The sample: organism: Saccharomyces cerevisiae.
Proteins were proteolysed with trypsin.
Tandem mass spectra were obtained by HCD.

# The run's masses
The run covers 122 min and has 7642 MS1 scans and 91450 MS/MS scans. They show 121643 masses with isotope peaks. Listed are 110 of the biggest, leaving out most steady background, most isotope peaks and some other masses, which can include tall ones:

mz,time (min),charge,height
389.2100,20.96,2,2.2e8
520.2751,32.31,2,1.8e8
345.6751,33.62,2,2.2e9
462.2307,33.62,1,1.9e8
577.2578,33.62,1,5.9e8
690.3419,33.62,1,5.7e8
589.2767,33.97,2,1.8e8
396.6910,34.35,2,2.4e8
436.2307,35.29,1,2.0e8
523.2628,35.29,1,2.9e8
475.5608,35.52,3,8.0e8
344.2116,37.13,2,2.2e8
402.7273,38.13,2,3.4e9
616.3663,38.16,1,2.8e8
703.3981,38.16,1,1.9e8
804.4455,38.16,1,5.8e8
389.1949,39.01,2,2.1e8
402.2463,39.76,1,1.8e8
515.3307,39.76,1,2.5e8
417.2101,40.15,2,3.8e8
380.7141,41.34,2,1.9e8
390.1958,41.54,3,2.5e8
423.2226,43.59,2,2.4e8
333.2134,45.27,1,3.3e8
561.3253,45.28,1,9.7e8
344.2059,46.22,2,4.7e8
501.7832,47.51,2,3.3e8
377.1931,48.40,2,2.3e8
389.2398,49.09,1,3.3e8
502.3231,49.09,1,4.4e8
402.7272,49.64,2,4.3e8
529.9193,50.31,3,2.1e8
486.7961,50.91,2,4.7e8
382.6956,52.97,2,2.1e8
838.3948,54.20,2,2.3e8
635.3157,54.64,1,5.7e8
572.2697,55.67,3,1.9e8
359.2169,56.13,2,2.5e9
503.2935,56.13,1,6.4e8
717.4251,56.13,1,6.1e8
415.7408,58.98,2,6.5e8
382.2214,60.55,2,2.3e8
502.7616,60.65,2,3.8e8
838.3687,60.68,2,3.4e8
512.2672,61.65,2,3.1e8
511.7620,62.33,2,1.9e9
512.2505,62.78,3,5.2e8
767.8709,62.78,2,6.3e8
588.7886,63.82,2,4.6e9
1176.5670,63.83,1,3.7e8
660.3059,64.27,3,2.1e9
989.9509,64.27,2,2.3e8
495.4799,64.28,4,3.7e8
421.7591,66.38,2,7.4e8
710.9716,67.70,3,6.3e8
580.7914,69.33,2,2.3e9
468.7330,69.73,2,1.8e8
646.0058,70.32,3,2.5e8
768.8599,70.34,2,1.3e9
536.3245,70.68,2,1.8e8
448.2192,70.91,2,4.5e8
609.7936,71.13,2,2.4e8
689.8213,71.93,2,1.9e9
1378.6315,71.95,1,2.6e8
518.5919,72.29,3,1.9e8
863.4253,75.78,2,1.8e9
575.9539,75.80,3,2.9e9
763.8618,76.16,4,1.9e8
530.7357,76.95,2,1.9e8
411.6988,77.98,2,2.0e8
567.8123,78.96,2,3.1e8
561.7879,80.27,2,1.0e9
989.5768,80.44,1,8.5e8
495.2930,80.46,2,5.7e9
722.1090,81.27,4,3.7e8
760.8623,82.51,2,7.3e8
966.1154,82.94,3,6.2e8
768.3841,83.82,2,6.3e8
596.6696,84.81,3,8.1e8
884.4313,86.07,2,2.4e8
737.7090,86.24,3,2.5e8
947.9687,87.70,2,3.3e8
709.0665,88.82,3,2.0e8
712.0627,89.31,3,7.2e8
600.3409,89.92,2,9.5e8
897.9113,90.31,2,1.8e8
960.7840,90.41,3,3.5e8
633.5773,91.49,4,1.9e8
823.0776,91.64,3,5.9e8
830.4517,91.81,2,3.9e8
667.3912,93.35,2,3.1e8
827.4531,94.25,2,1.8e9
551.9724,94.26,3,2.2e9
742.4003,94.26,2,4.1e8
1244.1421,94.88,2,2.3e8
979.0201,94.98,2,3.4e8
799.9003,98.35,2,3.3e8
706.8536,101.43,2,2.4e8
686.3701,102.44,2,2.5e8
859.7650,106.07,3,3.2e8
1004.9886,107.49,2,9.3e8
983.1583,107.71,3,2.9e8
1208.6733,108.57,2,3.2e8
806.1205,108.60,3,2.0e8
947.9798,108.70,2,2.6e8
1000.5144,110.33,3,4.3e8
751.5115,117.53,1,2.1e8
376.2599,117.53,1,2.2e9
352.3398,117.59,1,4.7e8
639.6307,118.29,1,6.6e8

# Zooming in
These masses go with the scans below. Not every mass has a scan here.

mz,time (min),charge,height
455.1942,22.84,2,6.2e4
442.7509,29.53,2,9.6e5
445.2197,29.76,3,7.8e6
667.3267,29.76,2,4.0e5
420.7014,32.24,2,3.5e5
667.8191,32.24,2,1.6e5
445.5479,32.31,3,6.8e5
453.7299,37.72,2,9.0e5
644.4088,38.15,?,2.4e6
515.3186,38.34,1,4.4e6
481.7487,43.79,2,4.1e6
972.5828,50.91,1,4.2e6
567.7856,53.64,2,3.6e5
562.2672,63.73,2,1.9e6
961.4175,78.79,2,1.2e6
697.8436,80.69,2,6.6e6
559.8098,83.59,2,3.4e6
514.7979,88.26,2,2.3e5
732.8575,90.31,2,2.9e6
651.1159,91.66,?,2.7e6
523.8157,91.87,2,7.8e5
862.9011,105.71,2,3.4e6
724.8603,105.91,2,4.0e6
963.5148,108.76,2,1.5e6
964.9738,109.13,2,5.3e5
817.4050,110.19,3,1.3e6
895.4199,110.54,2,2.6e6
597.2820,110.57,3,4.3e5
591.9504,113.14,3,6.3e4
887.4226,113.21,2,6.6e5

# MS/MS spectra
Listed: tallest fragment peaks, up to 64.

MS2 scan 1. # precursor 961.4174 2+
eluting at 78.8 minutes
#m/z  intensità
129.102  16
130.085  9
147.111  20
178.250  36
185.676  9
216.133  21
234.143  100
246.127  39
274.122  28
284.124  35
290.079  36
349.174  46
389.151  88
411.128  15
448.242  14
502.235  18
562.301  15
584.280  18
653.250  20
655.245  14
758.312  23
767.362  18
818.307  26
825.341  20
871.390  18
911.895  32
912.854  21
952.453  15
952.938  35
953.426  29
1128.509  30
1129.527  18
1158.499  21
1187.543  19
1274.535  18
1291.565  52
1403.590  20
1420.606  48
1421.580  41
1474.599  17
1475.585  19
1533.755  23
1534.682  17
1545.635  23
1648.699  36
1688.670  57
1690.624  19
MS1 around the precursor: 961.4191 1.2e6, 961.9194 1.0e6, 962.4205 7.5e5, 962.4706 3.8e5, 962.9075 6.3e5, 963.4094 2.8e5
Fragment annotation: no ion series assigned
Candidate: no confident match

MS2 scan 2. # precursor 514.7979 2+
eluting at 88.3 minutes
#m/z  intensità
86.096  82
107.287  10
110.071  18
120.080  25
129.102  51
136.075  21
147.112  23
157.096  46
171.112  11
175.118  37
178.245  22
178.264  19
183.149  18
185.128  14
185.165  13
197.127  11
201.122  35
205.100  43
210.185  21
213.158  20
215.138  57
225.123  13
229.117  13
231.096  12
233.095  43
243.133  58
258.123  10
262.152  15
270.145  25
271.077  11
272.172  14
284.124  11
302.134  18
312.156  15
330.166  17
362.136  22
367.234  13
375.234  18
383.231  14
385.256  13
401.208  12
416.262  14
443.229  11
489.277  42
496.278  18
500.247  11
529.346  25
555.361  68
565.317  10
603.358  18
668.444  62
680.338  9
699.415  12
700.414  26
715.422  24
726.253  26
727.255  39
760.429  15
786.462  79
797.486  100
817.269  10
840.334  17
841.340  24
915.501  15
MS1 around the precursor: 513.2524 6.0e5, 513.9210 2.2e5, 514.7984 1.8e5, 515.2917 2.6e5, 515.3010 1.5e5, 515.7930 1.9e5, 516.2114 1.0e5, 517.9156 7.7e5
Fragment annotation: {"y1 +R": 175.118, "y3 +IQ": 416.262, "y4 +L": 529.346, "y5 +W": 715.422, "y6 +A": 786.462, "y7 +E": 915.501, "b2 +LE": 243.133, "b4 +AW": 500.247, "b2-H2O": 225.123, "a2": 215.138, "imm(L/I)": 86.096}
Candidate: LEAWLIQR
P(correct): 0.99
Lower-ranked matches: none close

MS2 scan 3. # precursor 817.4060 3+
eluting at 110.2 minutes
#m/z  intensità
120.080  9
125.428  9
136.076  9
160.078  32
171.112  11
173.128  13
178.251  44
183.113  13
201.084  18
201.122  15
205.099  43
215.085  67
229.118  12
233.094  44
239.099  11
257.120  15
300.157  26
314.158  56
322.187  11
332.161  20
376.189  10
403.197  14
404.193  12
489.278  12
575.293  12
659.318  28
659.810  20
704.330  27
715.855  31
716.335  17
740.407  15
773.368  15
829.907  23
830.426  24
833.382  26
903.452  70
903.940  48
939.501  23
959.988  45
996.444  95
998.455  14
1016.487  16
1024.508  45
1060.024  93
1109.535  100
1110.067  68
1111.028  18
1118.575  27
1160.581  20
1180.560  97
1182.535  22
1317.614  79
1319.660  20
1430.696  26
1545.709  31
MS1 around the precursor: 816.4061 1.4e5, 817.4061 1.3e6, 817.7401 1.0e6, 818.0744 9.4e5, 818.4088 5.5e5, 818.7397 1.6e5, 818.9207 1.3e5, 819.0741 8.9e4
Fragment annotation: {"y5": 575.293, "y6 +E": 704.330, "y7 +E": 833.382, "y8 +Y": 996.444, "y9 +I": 1109.535, "y10 +A": 1180.560, "y11 +H": 1317.614, "y11²⁺": 659.318, "y12 +I": 1430.696, "y12²⁺": 715.855, "y13 +D": 1545.709, "y13²⁺": 773.368, "y14²⁺ +L": 829.907, "y15²⁺ +F": 903.452, "y16²⁺ +L": 959.988, "y17²⁺ +E": 1024.508, "y18²⁺ +A": 1060.024, "b2 +MT": 233.094, "b3 +V": 332.161, "b4 +A": 403.197, "b2-H2O": 215.085, "b3-H2O": 314.158, "a2": 205.099, "int(VA)": 171.112, "int(TV-CO)": 173.128, "int(TV-H2O)": 183.113, "int(TV)": 201.122, "int(LD)": 229.118, "int(VAE)": 300.157, "int(IHA)": 322.187, "int(FLD)": 376.189, "imm(F)": 120.080, "imm(Y)": 136.076}
Candidate: MTVAELFLDIHAIYEEQQGSR
P(correct): 0.99
Lower-ranked matches: none close

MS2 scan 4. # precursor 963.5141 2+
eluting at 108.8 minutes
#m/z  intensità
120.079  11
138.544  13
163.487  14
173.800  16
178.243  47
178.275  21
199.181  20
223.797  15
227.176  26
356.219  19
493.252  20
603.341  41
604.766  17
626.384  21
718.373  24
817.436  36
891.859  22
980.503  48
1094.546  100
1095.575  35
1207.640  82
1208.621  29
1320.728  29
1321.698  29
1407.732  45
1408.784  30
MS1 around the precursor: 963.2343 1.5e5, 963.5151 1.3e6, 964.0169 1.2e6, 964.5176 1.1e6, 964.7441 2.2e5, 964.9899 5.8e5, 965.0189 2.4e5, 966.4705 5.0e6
Fragment annotation: {"y5": 603.341, "y6 +D": 718.373, "y7 +V": 817.436, "y8 +Y": 980.503, "y9 +N": 1094.546, "y10 +L": 1207.640, "y11 +L": 1320.728, "y12 +S": 1407.732, "b2 +LL": 227.176, "b3 +E": 356.219, "a2": 199.181}
Candidate: LLEYSLLNYVDVEISR
P(correct): 0.99
Lower-ranked matches: none close

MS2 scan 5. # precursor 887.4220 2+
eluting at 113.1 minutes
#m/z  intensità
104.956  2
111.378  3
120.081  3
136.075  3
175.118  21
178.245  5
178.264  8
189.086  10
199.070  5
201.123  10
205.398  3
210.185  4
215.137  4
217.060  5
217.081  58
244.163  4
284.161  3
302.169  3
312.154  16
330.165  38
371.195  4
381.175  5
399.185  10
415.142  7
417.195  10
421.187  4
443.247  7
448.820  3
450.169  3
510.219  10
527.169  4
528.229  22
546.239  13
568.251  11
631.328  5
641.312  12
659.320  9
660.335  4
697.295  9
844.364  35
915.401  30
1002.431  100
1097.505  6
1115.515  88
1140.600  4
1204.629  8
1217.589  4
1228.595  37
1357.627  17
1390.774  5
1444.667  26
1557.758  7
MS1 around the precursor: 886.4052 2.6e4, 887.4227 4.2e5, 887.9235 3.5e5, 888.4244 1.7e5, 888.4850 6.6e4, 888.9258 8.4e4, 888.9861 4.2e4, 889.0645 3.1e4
Fragment annotation: {"y1 +R": 175.118, "y3 +MD": 421.187, "y4 +F": 568.251, "y5 +E": 697.295, "y6 +F": 844.364, "y7 +A": 915.401, "y8 +S": 1002.431, "y9 +L": 1115.515, "y10 +I": 1228.595, "y11 +E": 1357.627, "y12 +S": 1444.667, "y13 +L": 1557.758, "b2 +SE": 217.081, "b3 +L": 330.165, "b4 +S": 417.195, "b5 +E": 546.239, "b6 +I": 659.320, "y9-H2O": 1097.505, "b2-H2O": 199.070, "b3-H2O": 312.154, "b4-H2O": 399.185, "b5-H2O": 528.229, "b6-H2O": 641.312, "a2": 189.086, "a3": 302.169, "a6": 631.328, "int(LS)": 201.123, "int(LSEI)": 443.247, "imm(F)": 120.081}
Candidate: SELSEILSAFEFMDR
P(correct): 0.99
Lower-ranked matches: none close

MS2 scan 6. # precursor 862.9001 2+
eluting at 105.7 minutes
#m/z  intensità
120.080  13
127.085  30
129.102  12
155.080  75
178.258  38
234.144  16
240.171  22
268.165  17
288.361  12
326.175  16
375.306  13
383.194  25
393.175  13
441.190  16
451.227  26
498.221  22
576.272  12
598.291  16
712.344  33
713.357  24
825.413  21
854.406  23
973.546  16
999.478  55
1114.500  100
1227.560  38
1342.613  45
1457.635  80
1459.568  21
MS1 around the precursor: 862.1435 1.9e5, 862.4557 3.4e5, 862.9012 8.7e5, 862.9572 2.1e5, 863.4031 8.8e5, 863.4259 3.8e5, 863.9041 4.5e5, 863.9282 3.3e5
Fragment annotation: {"y3 +FER": 451.227, "y4 +F": 598.291, "y5 +N": 712.344, "y6 +L": 825.413, "y7 +C[+71.0371]": 999.478, "y8 +D": 1114.500, "y9 +I": 1227.560, "y10 +D": 1342.613, "y11 +D": 1457.635, "b2 +GP": 155.080, "b3 +I": 268.165, "b4 +D": 383.194, "b5 +D": 498.221, "a2": 127.085, "a3": 240.171, "imm(F)": 120.080}
Candidate: GPIDDIDC[+71.0371]LNFFER
P(correct): 0.90
Lower-ranked matches: none close

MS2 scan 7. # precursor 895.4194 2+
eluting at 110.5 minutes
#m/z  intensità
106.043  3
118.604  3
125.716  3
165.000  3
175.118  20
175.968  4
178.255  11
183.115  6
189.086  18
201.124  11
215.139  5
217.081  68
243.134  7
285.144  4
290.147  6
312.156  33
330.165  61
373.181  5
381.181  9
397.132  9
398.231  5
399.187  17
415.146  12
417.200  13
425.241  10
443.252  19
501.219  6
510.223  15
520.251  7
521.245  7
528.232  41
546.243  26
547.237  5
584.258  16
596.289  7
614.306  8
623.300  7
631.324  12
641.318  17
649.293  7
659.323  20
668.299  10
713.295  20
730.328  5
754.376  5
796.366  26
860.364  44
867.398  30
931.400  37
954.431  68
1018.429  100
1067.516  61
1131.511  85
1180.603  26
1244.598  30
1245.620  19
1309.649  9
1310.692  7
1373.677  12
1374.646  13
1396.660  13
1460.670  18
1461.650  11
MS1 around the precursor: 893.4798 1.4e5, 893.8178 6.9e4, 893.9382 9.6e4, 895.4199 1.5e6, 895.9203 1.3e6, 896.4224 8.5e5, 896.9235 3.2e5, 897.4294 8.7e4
Against scan 5, the neutral mass is about 15.99 Da heavier. Shared peaks include that scan's b2, b3, b4, b5, b6 and y1. Moved by the same mass: scan 5's y4 to 584.258, y5 to 713.295, y6 to 860.364, y7 to 931.400, y8 to 1018.429.
Fragment annotation: {"y1 +R": 175.118, "y2 +D": 290.147, "y4 +FM[Oxidation]": 584.258, "y5 +E": 713.295, "y6 +F": 860.364, "y7 +A": 931.400, "y8 +S": 1018.429, "y9 +L": 1131.511, "y10 +I": 1244.598, "y12 +SE": 1460.670, "b2 +SE": 217.081, "b3 +L": 330.165, "b4 +S": 417.200, "b5 +E": 546.243, "b6 +I": 659.323, "y3-CH4SO": 373.181, "y4-CH4SO": 520.251, "y5-CH4SO": 649.293, "y6-CH4SO": 796.366, "y7-CH4SO": 867.398, "y8-CH4SO": 954.431, "y9-CH4SO": 1067.516, "y10-CH4SO": 1180.603, "y11-CH4SO": 1309.649, "b3-H2O": 312.156, "b4-H2O": 399.187, "b5-H2O": 528.232, "b6-H2O": 641.318, "a2": 189.086, "int(LS-H2O)": 183.115, "int(LS)": 201.124, "int(EL-CO)": 215.139, "int(EL)": 243.134, "int(LSEI)": 443.252}
Candidate: SELSEILSAFEFM[Oxidation]DR
P(correct): 0.99
Lower-ranked matches: none close

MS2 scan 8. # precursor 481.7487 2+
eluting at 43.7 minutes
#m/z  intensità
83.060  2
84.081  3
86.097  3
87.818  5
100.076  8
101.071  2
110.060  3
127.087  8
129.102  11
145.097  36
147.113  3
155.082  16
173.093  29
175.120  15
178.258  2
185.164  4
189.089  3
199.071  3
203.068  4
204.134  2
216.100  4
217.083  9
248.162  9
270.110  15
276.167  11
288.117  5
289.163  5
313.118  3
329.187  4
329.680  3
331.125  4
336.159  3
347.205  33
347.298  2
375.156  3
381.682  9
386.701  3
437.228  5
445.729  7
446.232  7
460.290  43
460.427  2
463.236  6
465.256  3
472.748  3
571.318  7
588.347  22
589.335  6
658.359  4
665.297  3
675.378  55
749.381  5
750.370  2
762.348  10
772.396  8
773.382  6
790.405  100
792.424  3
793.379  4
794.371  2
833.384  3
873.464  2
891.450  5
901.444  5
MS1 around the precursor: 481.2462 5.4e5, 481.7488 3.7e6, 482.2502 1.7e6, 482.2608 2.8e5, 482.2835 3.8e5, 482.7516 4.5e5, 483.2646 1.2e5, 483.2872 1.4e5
Fragment annotation: {"y1 +R": 175.120, "y2 +T": 276.167, "y3 +A": 347.205, "y4 +L": 460.290, "y5 +Q": 588.347, "y6 +S": 675.378, "y7 +D": 790.405, "y8 +T": 891.450, "y8²⁺": 446.232, "b2 +AT": 173.093, "b3 +D": 288.117, "b4 +S": 375.156, "y5-NH3": 571.318, "y6-NH3": 658.359, "y6-NH3²⁺": 329.680, "y7-H2O": 772.396, "y7-NH3": 773.382, "y7-H2O²⁺": 386.701, "y8-H2O²⁺": 437.228, "b2-H2O": 155.082, "b3-H2O": 270.110, "a2": 145.097, "precursor-H2O²⁺": 472.748, "int(TD-CO)": 189.089, "int(TD-H2O)": 199.071, "int(DS)": 203.068, "int(SQ)": 216.100, "int(TD)": 217.083, "int(DSQ-H2O)": 313.118, "int(DSQ)": 331.125, "imm(L/I)": 86.097, "imm(Q)": 101.071}
Candidate: ATDSQLATR
P(correct): 0.99
Lower-ranked matches: none close

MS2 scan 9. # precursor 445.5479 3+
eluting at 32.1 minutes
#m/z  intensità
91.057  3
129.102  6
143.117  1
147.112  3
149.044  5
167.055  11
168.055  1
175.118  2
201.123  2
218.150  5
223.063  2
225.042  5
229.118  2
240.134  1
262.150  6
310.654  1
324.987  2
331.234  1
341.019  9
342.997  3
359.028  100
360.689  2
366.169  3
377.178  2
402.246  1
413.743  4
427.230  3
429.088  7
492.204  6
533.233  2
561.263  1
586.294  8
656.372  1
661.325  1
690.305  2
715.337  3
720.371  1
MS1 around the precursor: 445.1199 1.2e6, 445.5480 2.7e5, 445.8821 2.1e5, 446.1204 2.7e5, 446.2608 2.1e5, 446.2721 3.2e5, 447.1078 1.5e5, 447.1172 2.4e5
Fragment annotation: {"y1 +R": 175.118, "y2 +S": 262.150, "y3 +D": 377.178, "y4 +N[Deamidated]": 492.204, "y5²⁺ +K": 310.654, "b5": 586.294, "b6 +E": 715.337, "y6-H2O²⁺": 366.169}
Candidate: RNLSDEKN[Deamidated]DSR
P(correct): 0.90
Lower-ranked matches: none close

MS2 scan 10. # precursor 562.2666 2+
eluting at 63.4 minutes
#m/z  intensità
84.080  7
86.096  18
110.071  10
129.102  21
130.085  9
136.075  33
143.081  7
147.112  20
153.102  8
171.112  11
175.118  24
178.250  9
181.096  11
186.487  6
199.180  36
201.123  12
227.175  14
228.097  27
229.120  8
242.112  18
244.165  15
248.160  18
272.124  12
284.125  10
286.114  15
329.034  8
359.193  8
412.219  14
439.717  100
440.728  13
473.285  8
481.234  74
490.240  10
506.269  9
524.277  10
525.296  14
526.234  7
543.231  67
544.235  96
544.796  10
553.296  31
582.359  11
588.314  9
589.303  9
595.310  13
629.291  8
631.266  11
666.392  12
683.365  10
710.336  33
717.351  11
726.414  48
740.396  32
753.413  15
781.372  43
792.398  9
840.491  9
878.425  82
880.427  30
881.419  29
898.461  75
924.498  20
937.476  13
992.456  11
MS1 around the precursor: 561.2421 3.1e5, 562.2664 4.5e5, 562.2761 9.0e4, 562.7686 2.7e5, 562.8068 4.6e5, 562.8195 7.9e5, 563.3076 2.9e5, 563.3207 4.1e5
Fragment annotation: {"y1 +K": 147.112, "y2 +T": 248.160, "y5 +AFE": 595.310, "y6 +D": 710.336, "y7 +A": 781.372, "y8 +P": 878.425, "y8²⁺": 439.717, "y9²⁺ +T": 490.240, "y1-H2O": 129.102, "y1-NH3": 130.085, "y3-H2O": 359.193, "y9-H2O²⁺": 481.234, "b3-H2O": 228.097, "int(PAD)": 284.125, "imm(K-NH3)": 84.080}
Candidate: GSTPADAFETK
P(correct): 0.99
Lower-ranked matches: none close

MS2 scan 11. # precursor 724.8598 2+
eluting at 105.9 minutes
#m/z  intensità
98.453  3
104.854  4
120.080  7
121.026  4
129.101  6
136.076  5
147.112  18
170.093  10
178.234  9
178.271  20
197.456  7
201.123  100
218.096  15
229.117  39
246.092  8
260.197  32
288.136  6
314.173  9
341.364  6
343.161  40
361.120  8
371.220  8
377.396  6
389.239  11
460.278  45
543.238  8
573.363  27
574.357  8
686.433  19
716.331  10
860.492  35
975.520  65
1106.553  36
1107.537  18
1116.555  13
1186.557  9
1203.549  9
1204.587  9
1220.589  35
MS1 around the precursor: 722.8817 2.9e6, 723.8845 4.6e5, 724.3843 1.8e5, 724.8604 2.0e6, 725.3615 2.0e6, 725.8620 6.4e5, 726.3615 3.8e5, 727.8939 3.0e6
Fragment annotation: {"y1 +K": 147.112, "y2 +I": 260.197, "y3 +E": 389.239, "y4 +A": 460.278, "y5 +I": 573.363, "y6 +I": 686.433, "y7 +C[+71.0371]": 860.492, "y8 +D": 975.520, "y9 +M": 1106.553, "y10 +N": 1220.589, "b2 +DL": 229.117, "b3 +N": 343.161, "y1-H2O": 129.101, "a2": 201.123, "int(NM-CO)": 218.096, "int(NM)": 246.092, "int(C[+71.0371]I)": 288.136, "int(IAE)": 314.173, "int(NMD)": 361.120}
Candidate: DLNMDC[+71.0371]IIAEIK
P(correct): 0.90
Lower-ranked matches: none close

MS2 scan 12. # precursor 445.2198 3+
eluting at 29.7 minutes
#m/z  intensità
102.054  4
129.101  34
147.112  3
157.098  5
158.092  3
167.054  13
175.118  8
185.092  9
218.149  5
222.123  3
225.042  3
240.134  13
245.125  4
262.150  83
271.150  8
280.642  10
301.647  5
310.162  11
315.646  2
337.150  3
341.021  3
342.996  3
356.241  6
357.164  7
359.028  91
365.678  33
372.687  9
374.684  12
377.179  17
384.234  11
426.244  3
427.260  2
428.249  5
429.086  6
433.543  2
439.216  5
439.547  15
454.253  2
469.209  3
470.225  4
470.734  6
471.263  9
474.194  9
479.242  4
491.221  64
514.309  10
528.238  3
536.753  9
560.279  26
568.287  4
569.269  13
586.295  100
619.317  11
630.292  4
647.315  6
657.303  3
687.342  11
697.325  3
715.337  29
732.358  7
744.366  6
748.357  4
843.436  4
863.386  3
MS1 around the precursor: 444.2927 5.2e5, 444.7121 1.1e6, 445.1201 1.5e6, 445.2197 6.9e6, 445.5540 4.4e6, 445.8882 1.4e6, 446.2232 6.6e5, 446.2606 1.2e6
Compared with scan 9, this peptide measures about 0.98 Da lighter. Shared peaks include scan 9's b5, b6, y1, y2 and y3. Moved by the same mass, divided by the ion's charge: that scan's y4 to 491.221, y5²⁺ to 310.162.
Fragment annotation: {"y1 +R": 175.118, "y2 +S": 262.150, "y3 +D": 377.179, "y4 +N": 491.221, "y5 +K": 619.317, "y5²⁺": 310.162, "y6 +E": 748.357, "y6²⁺": 374.684, "y7 +D": 863.386, "b2 +RN": 271.150, "b3 +L": 384.234, "b4 +S": 471.263, "b5 +D": 586.295, "b6 +E": 715.337, "b7 +K": 843.436, "b8²⁺ +N": 479.242, "b9²⁺ +D": 536.753, "y1-NH3": 158.092, "y2-NH3": 245.125, "y4-NH3": 474.194, "y5-NH3²⁺": 301.647, "y6-H2O²⁺": 365.678, "b5-H2O": 568.287, "b5-NH3": 569.269, "b6-H2O": 697.325, "b9-NH3²⁺": 528.238, "a3": 356.241, "a6": 687.342, "precursor-H2O³⁺": 439.216, "precursor-NH3³⁺": 439.547, "imm(E)": 102.054}
Candidate: RNLSDEKNDSR
P(correct): 0.99
Lower-ranked matches: none close

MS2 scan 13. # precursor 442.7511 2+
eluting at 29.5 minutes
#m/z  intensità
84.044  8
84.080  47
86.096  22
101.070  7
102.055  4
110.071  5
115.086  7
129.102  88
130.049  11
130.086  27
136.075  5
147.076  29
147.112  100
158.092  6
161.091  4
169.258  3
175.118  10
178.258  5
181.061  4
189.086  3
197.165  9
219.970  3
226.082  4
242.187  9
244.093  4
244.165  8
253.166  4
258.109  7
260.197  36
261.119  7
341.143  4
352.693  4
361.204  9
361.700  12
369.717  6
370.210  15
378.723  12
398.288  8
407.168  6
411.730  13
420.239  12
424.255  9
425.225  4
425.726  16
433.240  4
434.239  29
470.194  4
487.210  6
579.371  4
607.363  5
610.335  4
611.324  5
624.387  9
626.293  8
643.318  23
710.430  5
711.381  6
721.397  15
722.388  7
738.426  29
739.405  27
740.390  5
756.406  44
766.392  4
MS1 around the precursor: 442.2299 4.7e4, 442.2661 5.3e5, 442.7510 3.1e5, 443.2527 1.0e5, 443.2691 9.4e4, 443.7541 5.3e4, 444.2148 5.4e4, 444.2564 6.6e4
Fragment annotation: {"y1 +Q": 147.076, "y2 +N": 261.119, "y4 +PE": 487.210, "y5 +R": 643.318, "y6 +L": 756.406, "b2 +KL": 242.187, "b3 +R": 398.288, "b5 +PE": 624.387, "b6 +N": 738.426, "b6²⁺": 369.717, "y1-NH3": 130.049, "y2-NH3": 244.093, "y4-NH3": 470.194, "y5-NH3": 626.293, "b5-NH3": 607.363, "b6-NH3": 721.397, "b6-NH3²⁺": 361.204, "a6": 710.430, "precursor-NH3²⁺": 434.239, "int(PEN)": 341.143, "imm(E-H2O)": 84.044, "imm(K-NH3)": 84.080, "imm(L/I)": 86.096, "imm(Q)": 101.070, "imm(E)": 102.055}
Candidate: KLRPENQ
P(correct): 0.99
Lower-ranked matches: none close

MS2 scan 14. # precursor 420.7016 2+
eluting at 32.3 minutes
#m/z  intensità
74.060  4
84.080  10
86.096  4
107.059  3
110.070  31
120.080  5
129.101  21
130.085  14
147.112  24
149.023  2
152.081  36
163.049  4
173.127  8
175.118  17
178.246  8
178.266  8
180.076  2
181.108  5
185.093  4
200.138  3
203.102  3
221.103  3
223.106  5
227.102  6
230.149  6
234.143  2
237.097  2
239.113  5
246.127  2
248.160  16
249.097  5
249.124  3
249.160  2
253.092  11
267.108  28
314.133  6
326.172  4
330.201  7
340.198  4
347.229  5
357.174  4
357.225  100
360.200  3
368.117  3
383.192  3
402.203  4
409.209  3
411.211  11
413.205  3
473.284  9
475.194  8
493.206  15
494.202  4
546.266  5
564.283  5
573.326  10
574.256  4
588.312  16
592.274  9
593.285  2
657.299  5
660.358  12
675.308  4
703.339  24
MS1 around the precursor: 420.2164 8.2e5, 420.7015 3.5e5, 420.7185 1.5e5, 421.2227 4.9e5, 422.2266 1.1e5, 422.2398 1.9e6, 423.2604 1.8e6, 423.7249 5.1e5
Fragment annotation: {"y1 +R": 175.118, "y3 +AN": 360.200, "y4 +I": 473.284, "y5 +D": 588.312, "y6 +D": 703.339, "b2 +HD": 253.092, "b3 +D": 368.117, "imm(L/I)": 86.096, "imm(H)": 110.070}
Candidate: HDDIANR
P(correct): 0.98
Lower-ranked matches: none close

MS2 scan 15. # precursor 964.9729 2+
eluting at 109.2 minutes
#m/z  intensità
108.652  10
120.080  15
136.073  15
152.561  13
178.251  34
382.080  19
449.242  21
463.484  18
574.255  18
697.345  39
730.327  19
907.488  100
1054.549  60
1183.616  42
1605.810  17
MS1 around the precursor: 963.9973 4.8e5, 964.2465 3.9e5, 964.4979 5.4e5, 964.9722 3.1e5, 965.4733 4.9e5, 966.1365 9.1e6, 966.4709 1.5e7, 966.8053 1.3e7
Fragment annotation: no ion series assigned
Candidate: unassigned

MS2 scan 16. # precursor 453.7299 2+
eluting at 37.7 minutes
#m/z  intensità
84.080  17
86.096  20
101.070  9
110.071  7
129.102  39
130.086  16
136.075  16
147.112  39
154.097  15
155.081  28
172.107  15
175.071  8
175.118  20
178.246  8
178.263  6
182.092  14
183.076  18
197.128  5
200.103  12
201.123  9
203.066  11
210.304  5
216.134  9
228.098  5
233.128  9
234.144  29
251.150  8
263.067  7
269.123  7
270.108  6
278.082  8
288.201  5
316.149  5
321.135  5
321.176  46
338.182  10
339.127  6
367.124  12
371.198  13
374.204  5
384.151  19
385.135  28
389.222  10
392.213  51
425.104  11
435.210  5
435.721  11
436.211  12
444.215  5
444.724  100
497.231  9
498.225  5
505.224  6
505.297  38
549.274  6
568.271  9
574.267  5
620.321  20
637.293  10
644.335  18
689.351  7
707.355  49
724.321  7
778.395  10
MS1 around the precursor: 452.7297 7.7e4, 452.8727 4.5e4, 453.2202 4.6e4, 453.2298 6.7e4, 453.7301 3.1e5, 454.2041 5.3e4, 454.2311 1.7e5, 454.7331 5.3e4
Fragment annotation: {"y1 +K": 147.112, "y2 +S": 234.144, "y3 +S": 321.176, "y4 +A": 392.213, "y5 +L": 505.297, "y6 +D": 620.321, "y7 +S": 707.355, "y8 +A": 778.395, "b2 +QA": 200.103, "y1-H2O": 129.102, "y1-NH3": 130.086, "y2-H2O": 216.134, "y4-H2O": 374.204, "y7-H2O": 689.351, "b2-H2O": 182.092, "b2-NH3": 183.076, "b3-H2O": 269.123, "b3-NH3": 270.108, "b4-H2O": 384.151, "b4-NH3": 385.135, "b5-H2O": 497.231, "b6-H2O": 568.271, "a1": 101.070, "a2": 172.107, "precursor-H2O²⁺": 444.724, "int(SS)": 175.071, "int(SD)": 203.066, "int(SDL)": 316.149, "imm(K-NH3)": 84.080, "imm(L/I)": 86.096}
Candidate: QASDLASSK
P(correct): 0.99
Lower-ranked matches: none close

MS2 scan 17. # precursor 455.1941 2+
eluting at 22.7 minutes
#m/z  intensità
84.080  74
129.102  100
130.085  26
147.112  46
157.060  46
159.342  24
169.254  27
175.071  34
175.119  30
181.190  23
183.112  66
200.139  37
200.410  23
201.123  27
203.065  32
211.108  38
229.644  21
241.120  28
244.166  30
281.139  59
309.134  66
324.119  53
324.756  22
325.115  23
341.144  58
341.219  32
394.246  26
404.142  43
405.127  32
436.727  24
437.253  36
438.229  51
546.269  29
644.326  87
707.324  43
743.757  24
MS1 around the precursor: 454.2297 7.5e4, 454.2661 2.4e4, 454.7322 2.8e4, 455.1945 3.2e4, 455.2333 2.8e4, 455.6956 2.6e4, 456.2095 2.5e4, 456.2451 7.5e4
Fragment annotation: {"y1 +K": 147.112, "y6": 707.324, "b2 +SD": 203.065, "b4 +SN": 404.142, "y1-H2O": 129.102, "y1-NH3": 130.085, "a2": 175.071, "imm(K-NH3)": 84.080}
Candidate: SDSNTEEK
P(correct): 0.55
Lower-ranked matches: none close

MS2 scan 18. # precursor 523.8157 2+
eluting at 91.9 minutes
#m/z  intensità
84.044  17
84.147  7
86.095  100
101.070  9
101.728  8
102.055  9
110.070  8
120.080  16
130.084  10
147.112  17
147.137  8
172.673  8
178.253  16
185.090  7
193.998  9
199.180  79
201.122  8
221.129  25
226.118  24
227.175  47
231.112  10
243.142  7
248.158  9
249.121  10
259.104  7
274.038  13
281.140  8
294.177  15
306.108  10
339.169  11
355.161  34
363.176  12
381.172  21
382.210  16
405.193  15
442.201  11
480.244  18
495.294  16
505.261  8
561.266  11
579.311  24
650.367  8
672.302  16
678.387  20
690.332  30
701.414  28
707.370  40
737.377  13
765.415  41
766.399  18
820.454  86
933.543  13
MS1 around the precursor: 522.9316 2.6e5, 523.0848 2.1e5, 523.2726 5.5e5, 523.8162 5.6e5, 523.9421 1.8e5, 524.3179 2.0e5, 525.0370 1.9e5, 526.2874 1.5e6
Fragment annotation: {"y1 +K": 147.112, "y2 +F": 294.177, "y4 +GE": 480.244, "y5 +V": 579.311, "y6 +Q": 707.370, "y7 +I": 820.454, "y8 +L": 933.543, "b2 +LL": 227.175, "y1-NH3": 130.084, "a2": 199.180, "imm(E-H2O)": 84.044, "imm(L/I)": 86.095, "imm(Q)": 101.070, "imm(E)": 102.055, "imm(F)": 120.080}
Candidate: LLIQVGEFK
P(correct): 0.99
Lower-ranked matches: none close

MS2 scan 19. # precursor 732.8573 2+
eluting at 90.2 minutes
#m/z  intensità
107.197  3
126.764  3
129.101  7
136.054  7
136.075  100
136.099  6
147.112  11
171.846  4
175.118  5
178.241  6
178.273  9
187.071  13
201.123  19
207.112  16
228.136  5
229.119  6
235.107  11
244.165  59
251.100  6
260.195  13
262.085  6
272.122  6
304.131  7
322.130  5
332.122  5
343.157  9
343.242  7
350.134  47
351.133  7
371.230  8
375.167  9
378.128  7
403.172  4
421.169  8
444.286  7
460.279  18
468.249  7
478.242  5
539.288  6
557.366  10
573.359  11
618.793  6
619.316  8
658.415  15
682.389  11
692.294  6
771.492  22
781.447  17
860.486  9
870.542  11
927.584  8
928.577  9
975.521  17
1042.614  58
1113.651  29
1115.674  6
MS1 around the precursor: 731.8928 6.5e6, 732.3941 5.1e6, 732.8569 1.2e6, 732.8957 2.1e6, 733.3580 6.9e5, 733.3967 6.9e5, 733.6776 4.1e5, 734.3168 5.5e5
Against scan 11, this peptide measures about 16.00 Da heavier. Shared peaks include scan 11's b2, b3, y1, y2, y4, y5, y7 and y8.
Fragment annotation: {"y1 +K": 147.112, "y2 +I": 260.195, "y4 +AE": 460.279, "y5 +I": 573.359, "y7 +C[+71.0371]I": 860.486, "y8 +D": 975.521, "y10²⁺ +NM[+15.9949]": 618.793, "b2 +DL": 229.119, "b3 +N": 343.157, "y1-H2O": 129.101, "y3-H2O": 371.230, "a2": 201.123}
Candidate: DLNM[+15.9949]DC[+71.0371]IIAEIK
P(correct): 0.90
Lower-ranked matches: none close

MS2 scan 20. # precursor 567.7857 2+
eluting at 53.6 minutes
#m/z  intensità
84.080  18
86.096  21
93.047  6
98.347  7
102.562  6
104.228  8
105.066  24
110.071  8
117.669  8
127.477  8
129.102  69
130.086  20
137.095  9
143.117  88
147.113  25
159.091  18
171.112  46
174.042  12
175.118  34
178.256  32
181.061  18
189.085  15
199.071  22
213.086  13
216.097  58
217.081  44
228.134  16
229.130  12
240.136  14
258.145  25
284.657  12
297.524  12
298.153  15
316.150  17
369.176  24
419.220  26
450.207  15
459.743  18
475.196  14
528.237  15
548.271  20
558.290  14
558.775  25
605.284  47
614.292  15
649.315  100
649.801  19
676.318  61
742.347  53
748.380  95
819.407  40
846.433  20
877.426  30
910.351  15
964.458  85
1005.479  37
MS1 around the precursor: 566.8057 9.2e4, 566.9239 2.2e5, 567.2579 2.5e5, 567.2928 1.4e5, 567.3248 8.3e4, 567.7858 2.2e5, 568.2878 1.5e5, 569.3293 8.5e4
Fragment annotation: {"y1 +K": 147.113, "y4 +NTG": 419.220, "y5 +E": 548.271, "y6 +T": 649.315, "y7 +V": 748.380, "y8 +E": 877.426, "y9 +S": 964.458, "b2 +GI": 171.112, "b3 +S": 258.145, "y1-H2O": 129.102, "y1-NH3": 130.086, "y6-H2O²⁺": 316.150, "b3-H2O": 240.136, "b4-H2O": 369.176, "a2": 143.117, "precursor-H2O²⁺": 558.775, "int(SE-CO)": 189.085, "int(SE-H2O)": 199.071, "int(NT)": 216.097, "int(SE)": 217.081, "imm(K-NH3)": 84.080, "imm(L/I)": 86.096}
Candidate: GISEVTENTGK
P(correct): 0.99
Lower-ranked matches: none close

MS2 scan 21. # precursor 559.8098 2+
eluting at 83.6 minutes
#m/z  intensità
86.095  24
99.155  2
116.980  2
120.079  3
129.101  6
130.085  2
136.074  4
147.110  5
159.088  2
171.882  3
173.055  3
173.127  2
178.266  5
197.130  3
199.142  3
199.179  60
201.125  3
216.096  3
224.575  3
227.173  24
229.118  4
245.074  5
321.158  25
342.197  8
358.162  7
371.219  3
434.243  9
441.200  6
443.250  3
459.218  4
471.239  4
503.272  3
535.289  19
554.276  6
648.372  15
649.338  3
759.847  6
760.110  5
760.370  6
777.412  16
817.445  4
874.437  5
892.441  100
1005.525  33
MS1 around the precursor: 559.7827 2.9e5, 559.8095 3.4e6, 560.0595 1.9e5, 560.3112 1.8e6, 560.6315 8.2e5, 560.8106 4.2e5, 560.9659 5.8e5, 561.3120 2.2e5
Fragment annotation: {"y1 +K": 147.110, "y2 +C[+71.0371]": 321.158, "y3 +L": 434.243, "y4 +T": 535.289, "y5 +L": 648.372, "y6 +E": 777.412, "y7 +D": 892.441, "y8 +L": 1005.525, "y8²⁺": 503.272, "b2 +IL": 227.173, "b3 +D": 342.197, "b4 +E": 471.239, "y1-H2O": 129.101, "y1-NH3": 130.085, "y7-H2O": 874.437, "a2": 199.179, "a4": 443.250, "int(LD)": 229.118, "int(DE)": 245.074, "int(LDE)": 358.162, "imm(L/I)": 86.095}
Candidate: ILDELTLC[+71.0371]K
P(correct): 0.90
Lower-ranked matches: none close

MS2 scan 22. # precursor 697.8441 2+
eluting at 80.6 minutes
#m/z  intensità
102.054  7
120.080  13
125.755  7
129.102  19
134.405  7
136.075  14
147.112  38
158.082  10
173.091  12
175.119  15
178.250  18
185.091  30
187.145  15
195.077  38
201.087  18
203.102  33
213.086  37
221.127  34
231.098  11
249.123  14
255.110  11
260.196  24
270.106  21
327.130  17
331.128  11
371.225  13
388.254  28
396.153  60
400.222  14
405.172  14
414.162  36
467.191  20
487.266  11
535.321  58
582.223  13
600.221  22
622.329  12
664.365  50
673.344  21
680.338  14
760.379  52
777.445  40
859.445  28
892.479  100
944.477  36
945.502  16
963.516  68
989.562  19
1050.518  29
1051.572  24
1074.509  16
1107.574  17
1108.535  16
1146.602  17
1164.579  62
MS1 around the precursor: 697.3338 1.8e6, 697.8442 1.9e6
Fragment annotation: {"y1 +K": 147.112, "y2 +I": 260.196, "y3 +Q": 388.254, "y4 +F": 535.321, "y5 +E": 664.365, "y6 +L": 777.445, "y7 +D": 892.479, "y8 +A": 963.516, "y10 +GS": 1107.574, "y11 +G": 1164.579, "b2 +ET": 231.098, "y1-H2O": 129.102, "y3-NH3": 371.225, "y8-H2O": 945.502, "y11-H2O": 1146.602, "b2-H2O": 213.086, "b3-H2O": 270.106, "b4-H2O": 327.130, "b5-H2O": 414.162, "b7-H2O": 600.221, "a1": 102.054, "a2": 203.102, "imm(F)": 120.080}
Candidate: ETGGSADLEFQIK
P(correct): 0.99
Lower-ranked matches: none close

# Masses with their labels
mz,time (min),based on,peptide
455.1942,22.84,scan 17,SDSNTEEK (uncertain)
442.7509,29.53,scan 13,KLRPENQ
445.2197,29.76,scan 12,RNLSDEKNDSR
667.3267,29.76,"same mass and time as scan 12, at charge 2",RNLSDEKNDSR
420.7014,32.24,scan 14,HDDIANR
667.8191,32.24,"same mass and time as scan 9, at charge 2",RNLSDEKN[Deamidated]DSR
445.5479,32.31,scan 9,RNLSDEKN[Deamidated]DSR
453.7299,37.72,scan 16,QASDLASSK
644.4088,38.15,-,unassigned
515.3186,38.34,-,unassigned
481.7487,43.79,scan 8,ATDSQLATR
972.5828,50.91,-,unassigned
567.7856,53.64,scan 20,GISEVTENTGK
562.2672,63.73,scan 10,GSTPADAFETK
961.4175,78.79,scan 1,unassigned
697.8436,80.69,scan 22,ETGGSADLEFQIK
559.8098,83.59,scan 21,ILDELTLC[+71.0371]K
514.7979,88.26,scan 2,LEAWLIQR
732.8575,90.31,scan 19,DLNM[+15.9949]DC[+71.0371]IIAEIK
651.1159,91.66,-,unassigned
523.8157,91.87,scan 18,LLIQVGEFK
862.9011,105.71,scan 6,GPIDDIDC[+71.0371]LNFFER
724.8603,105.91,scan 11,DLNMDC[+71.0371]IIAEIK
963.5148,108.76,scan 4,LLEYSLLNYVDVEISR
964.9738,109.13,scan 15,unassigned
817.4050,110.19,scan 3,MTVAELFLDIHAIYEEQQGSR
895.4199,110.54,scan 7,SELSEILSAFEFM[Oxidation]DR
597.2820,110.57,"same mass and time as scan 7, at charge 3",SELSEILSAFEFM[Oxidation]DR
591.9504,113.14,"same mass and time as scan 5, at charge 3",SELSEILSAFEFMDR
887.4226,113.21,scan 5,SELSEILSAFEFMDR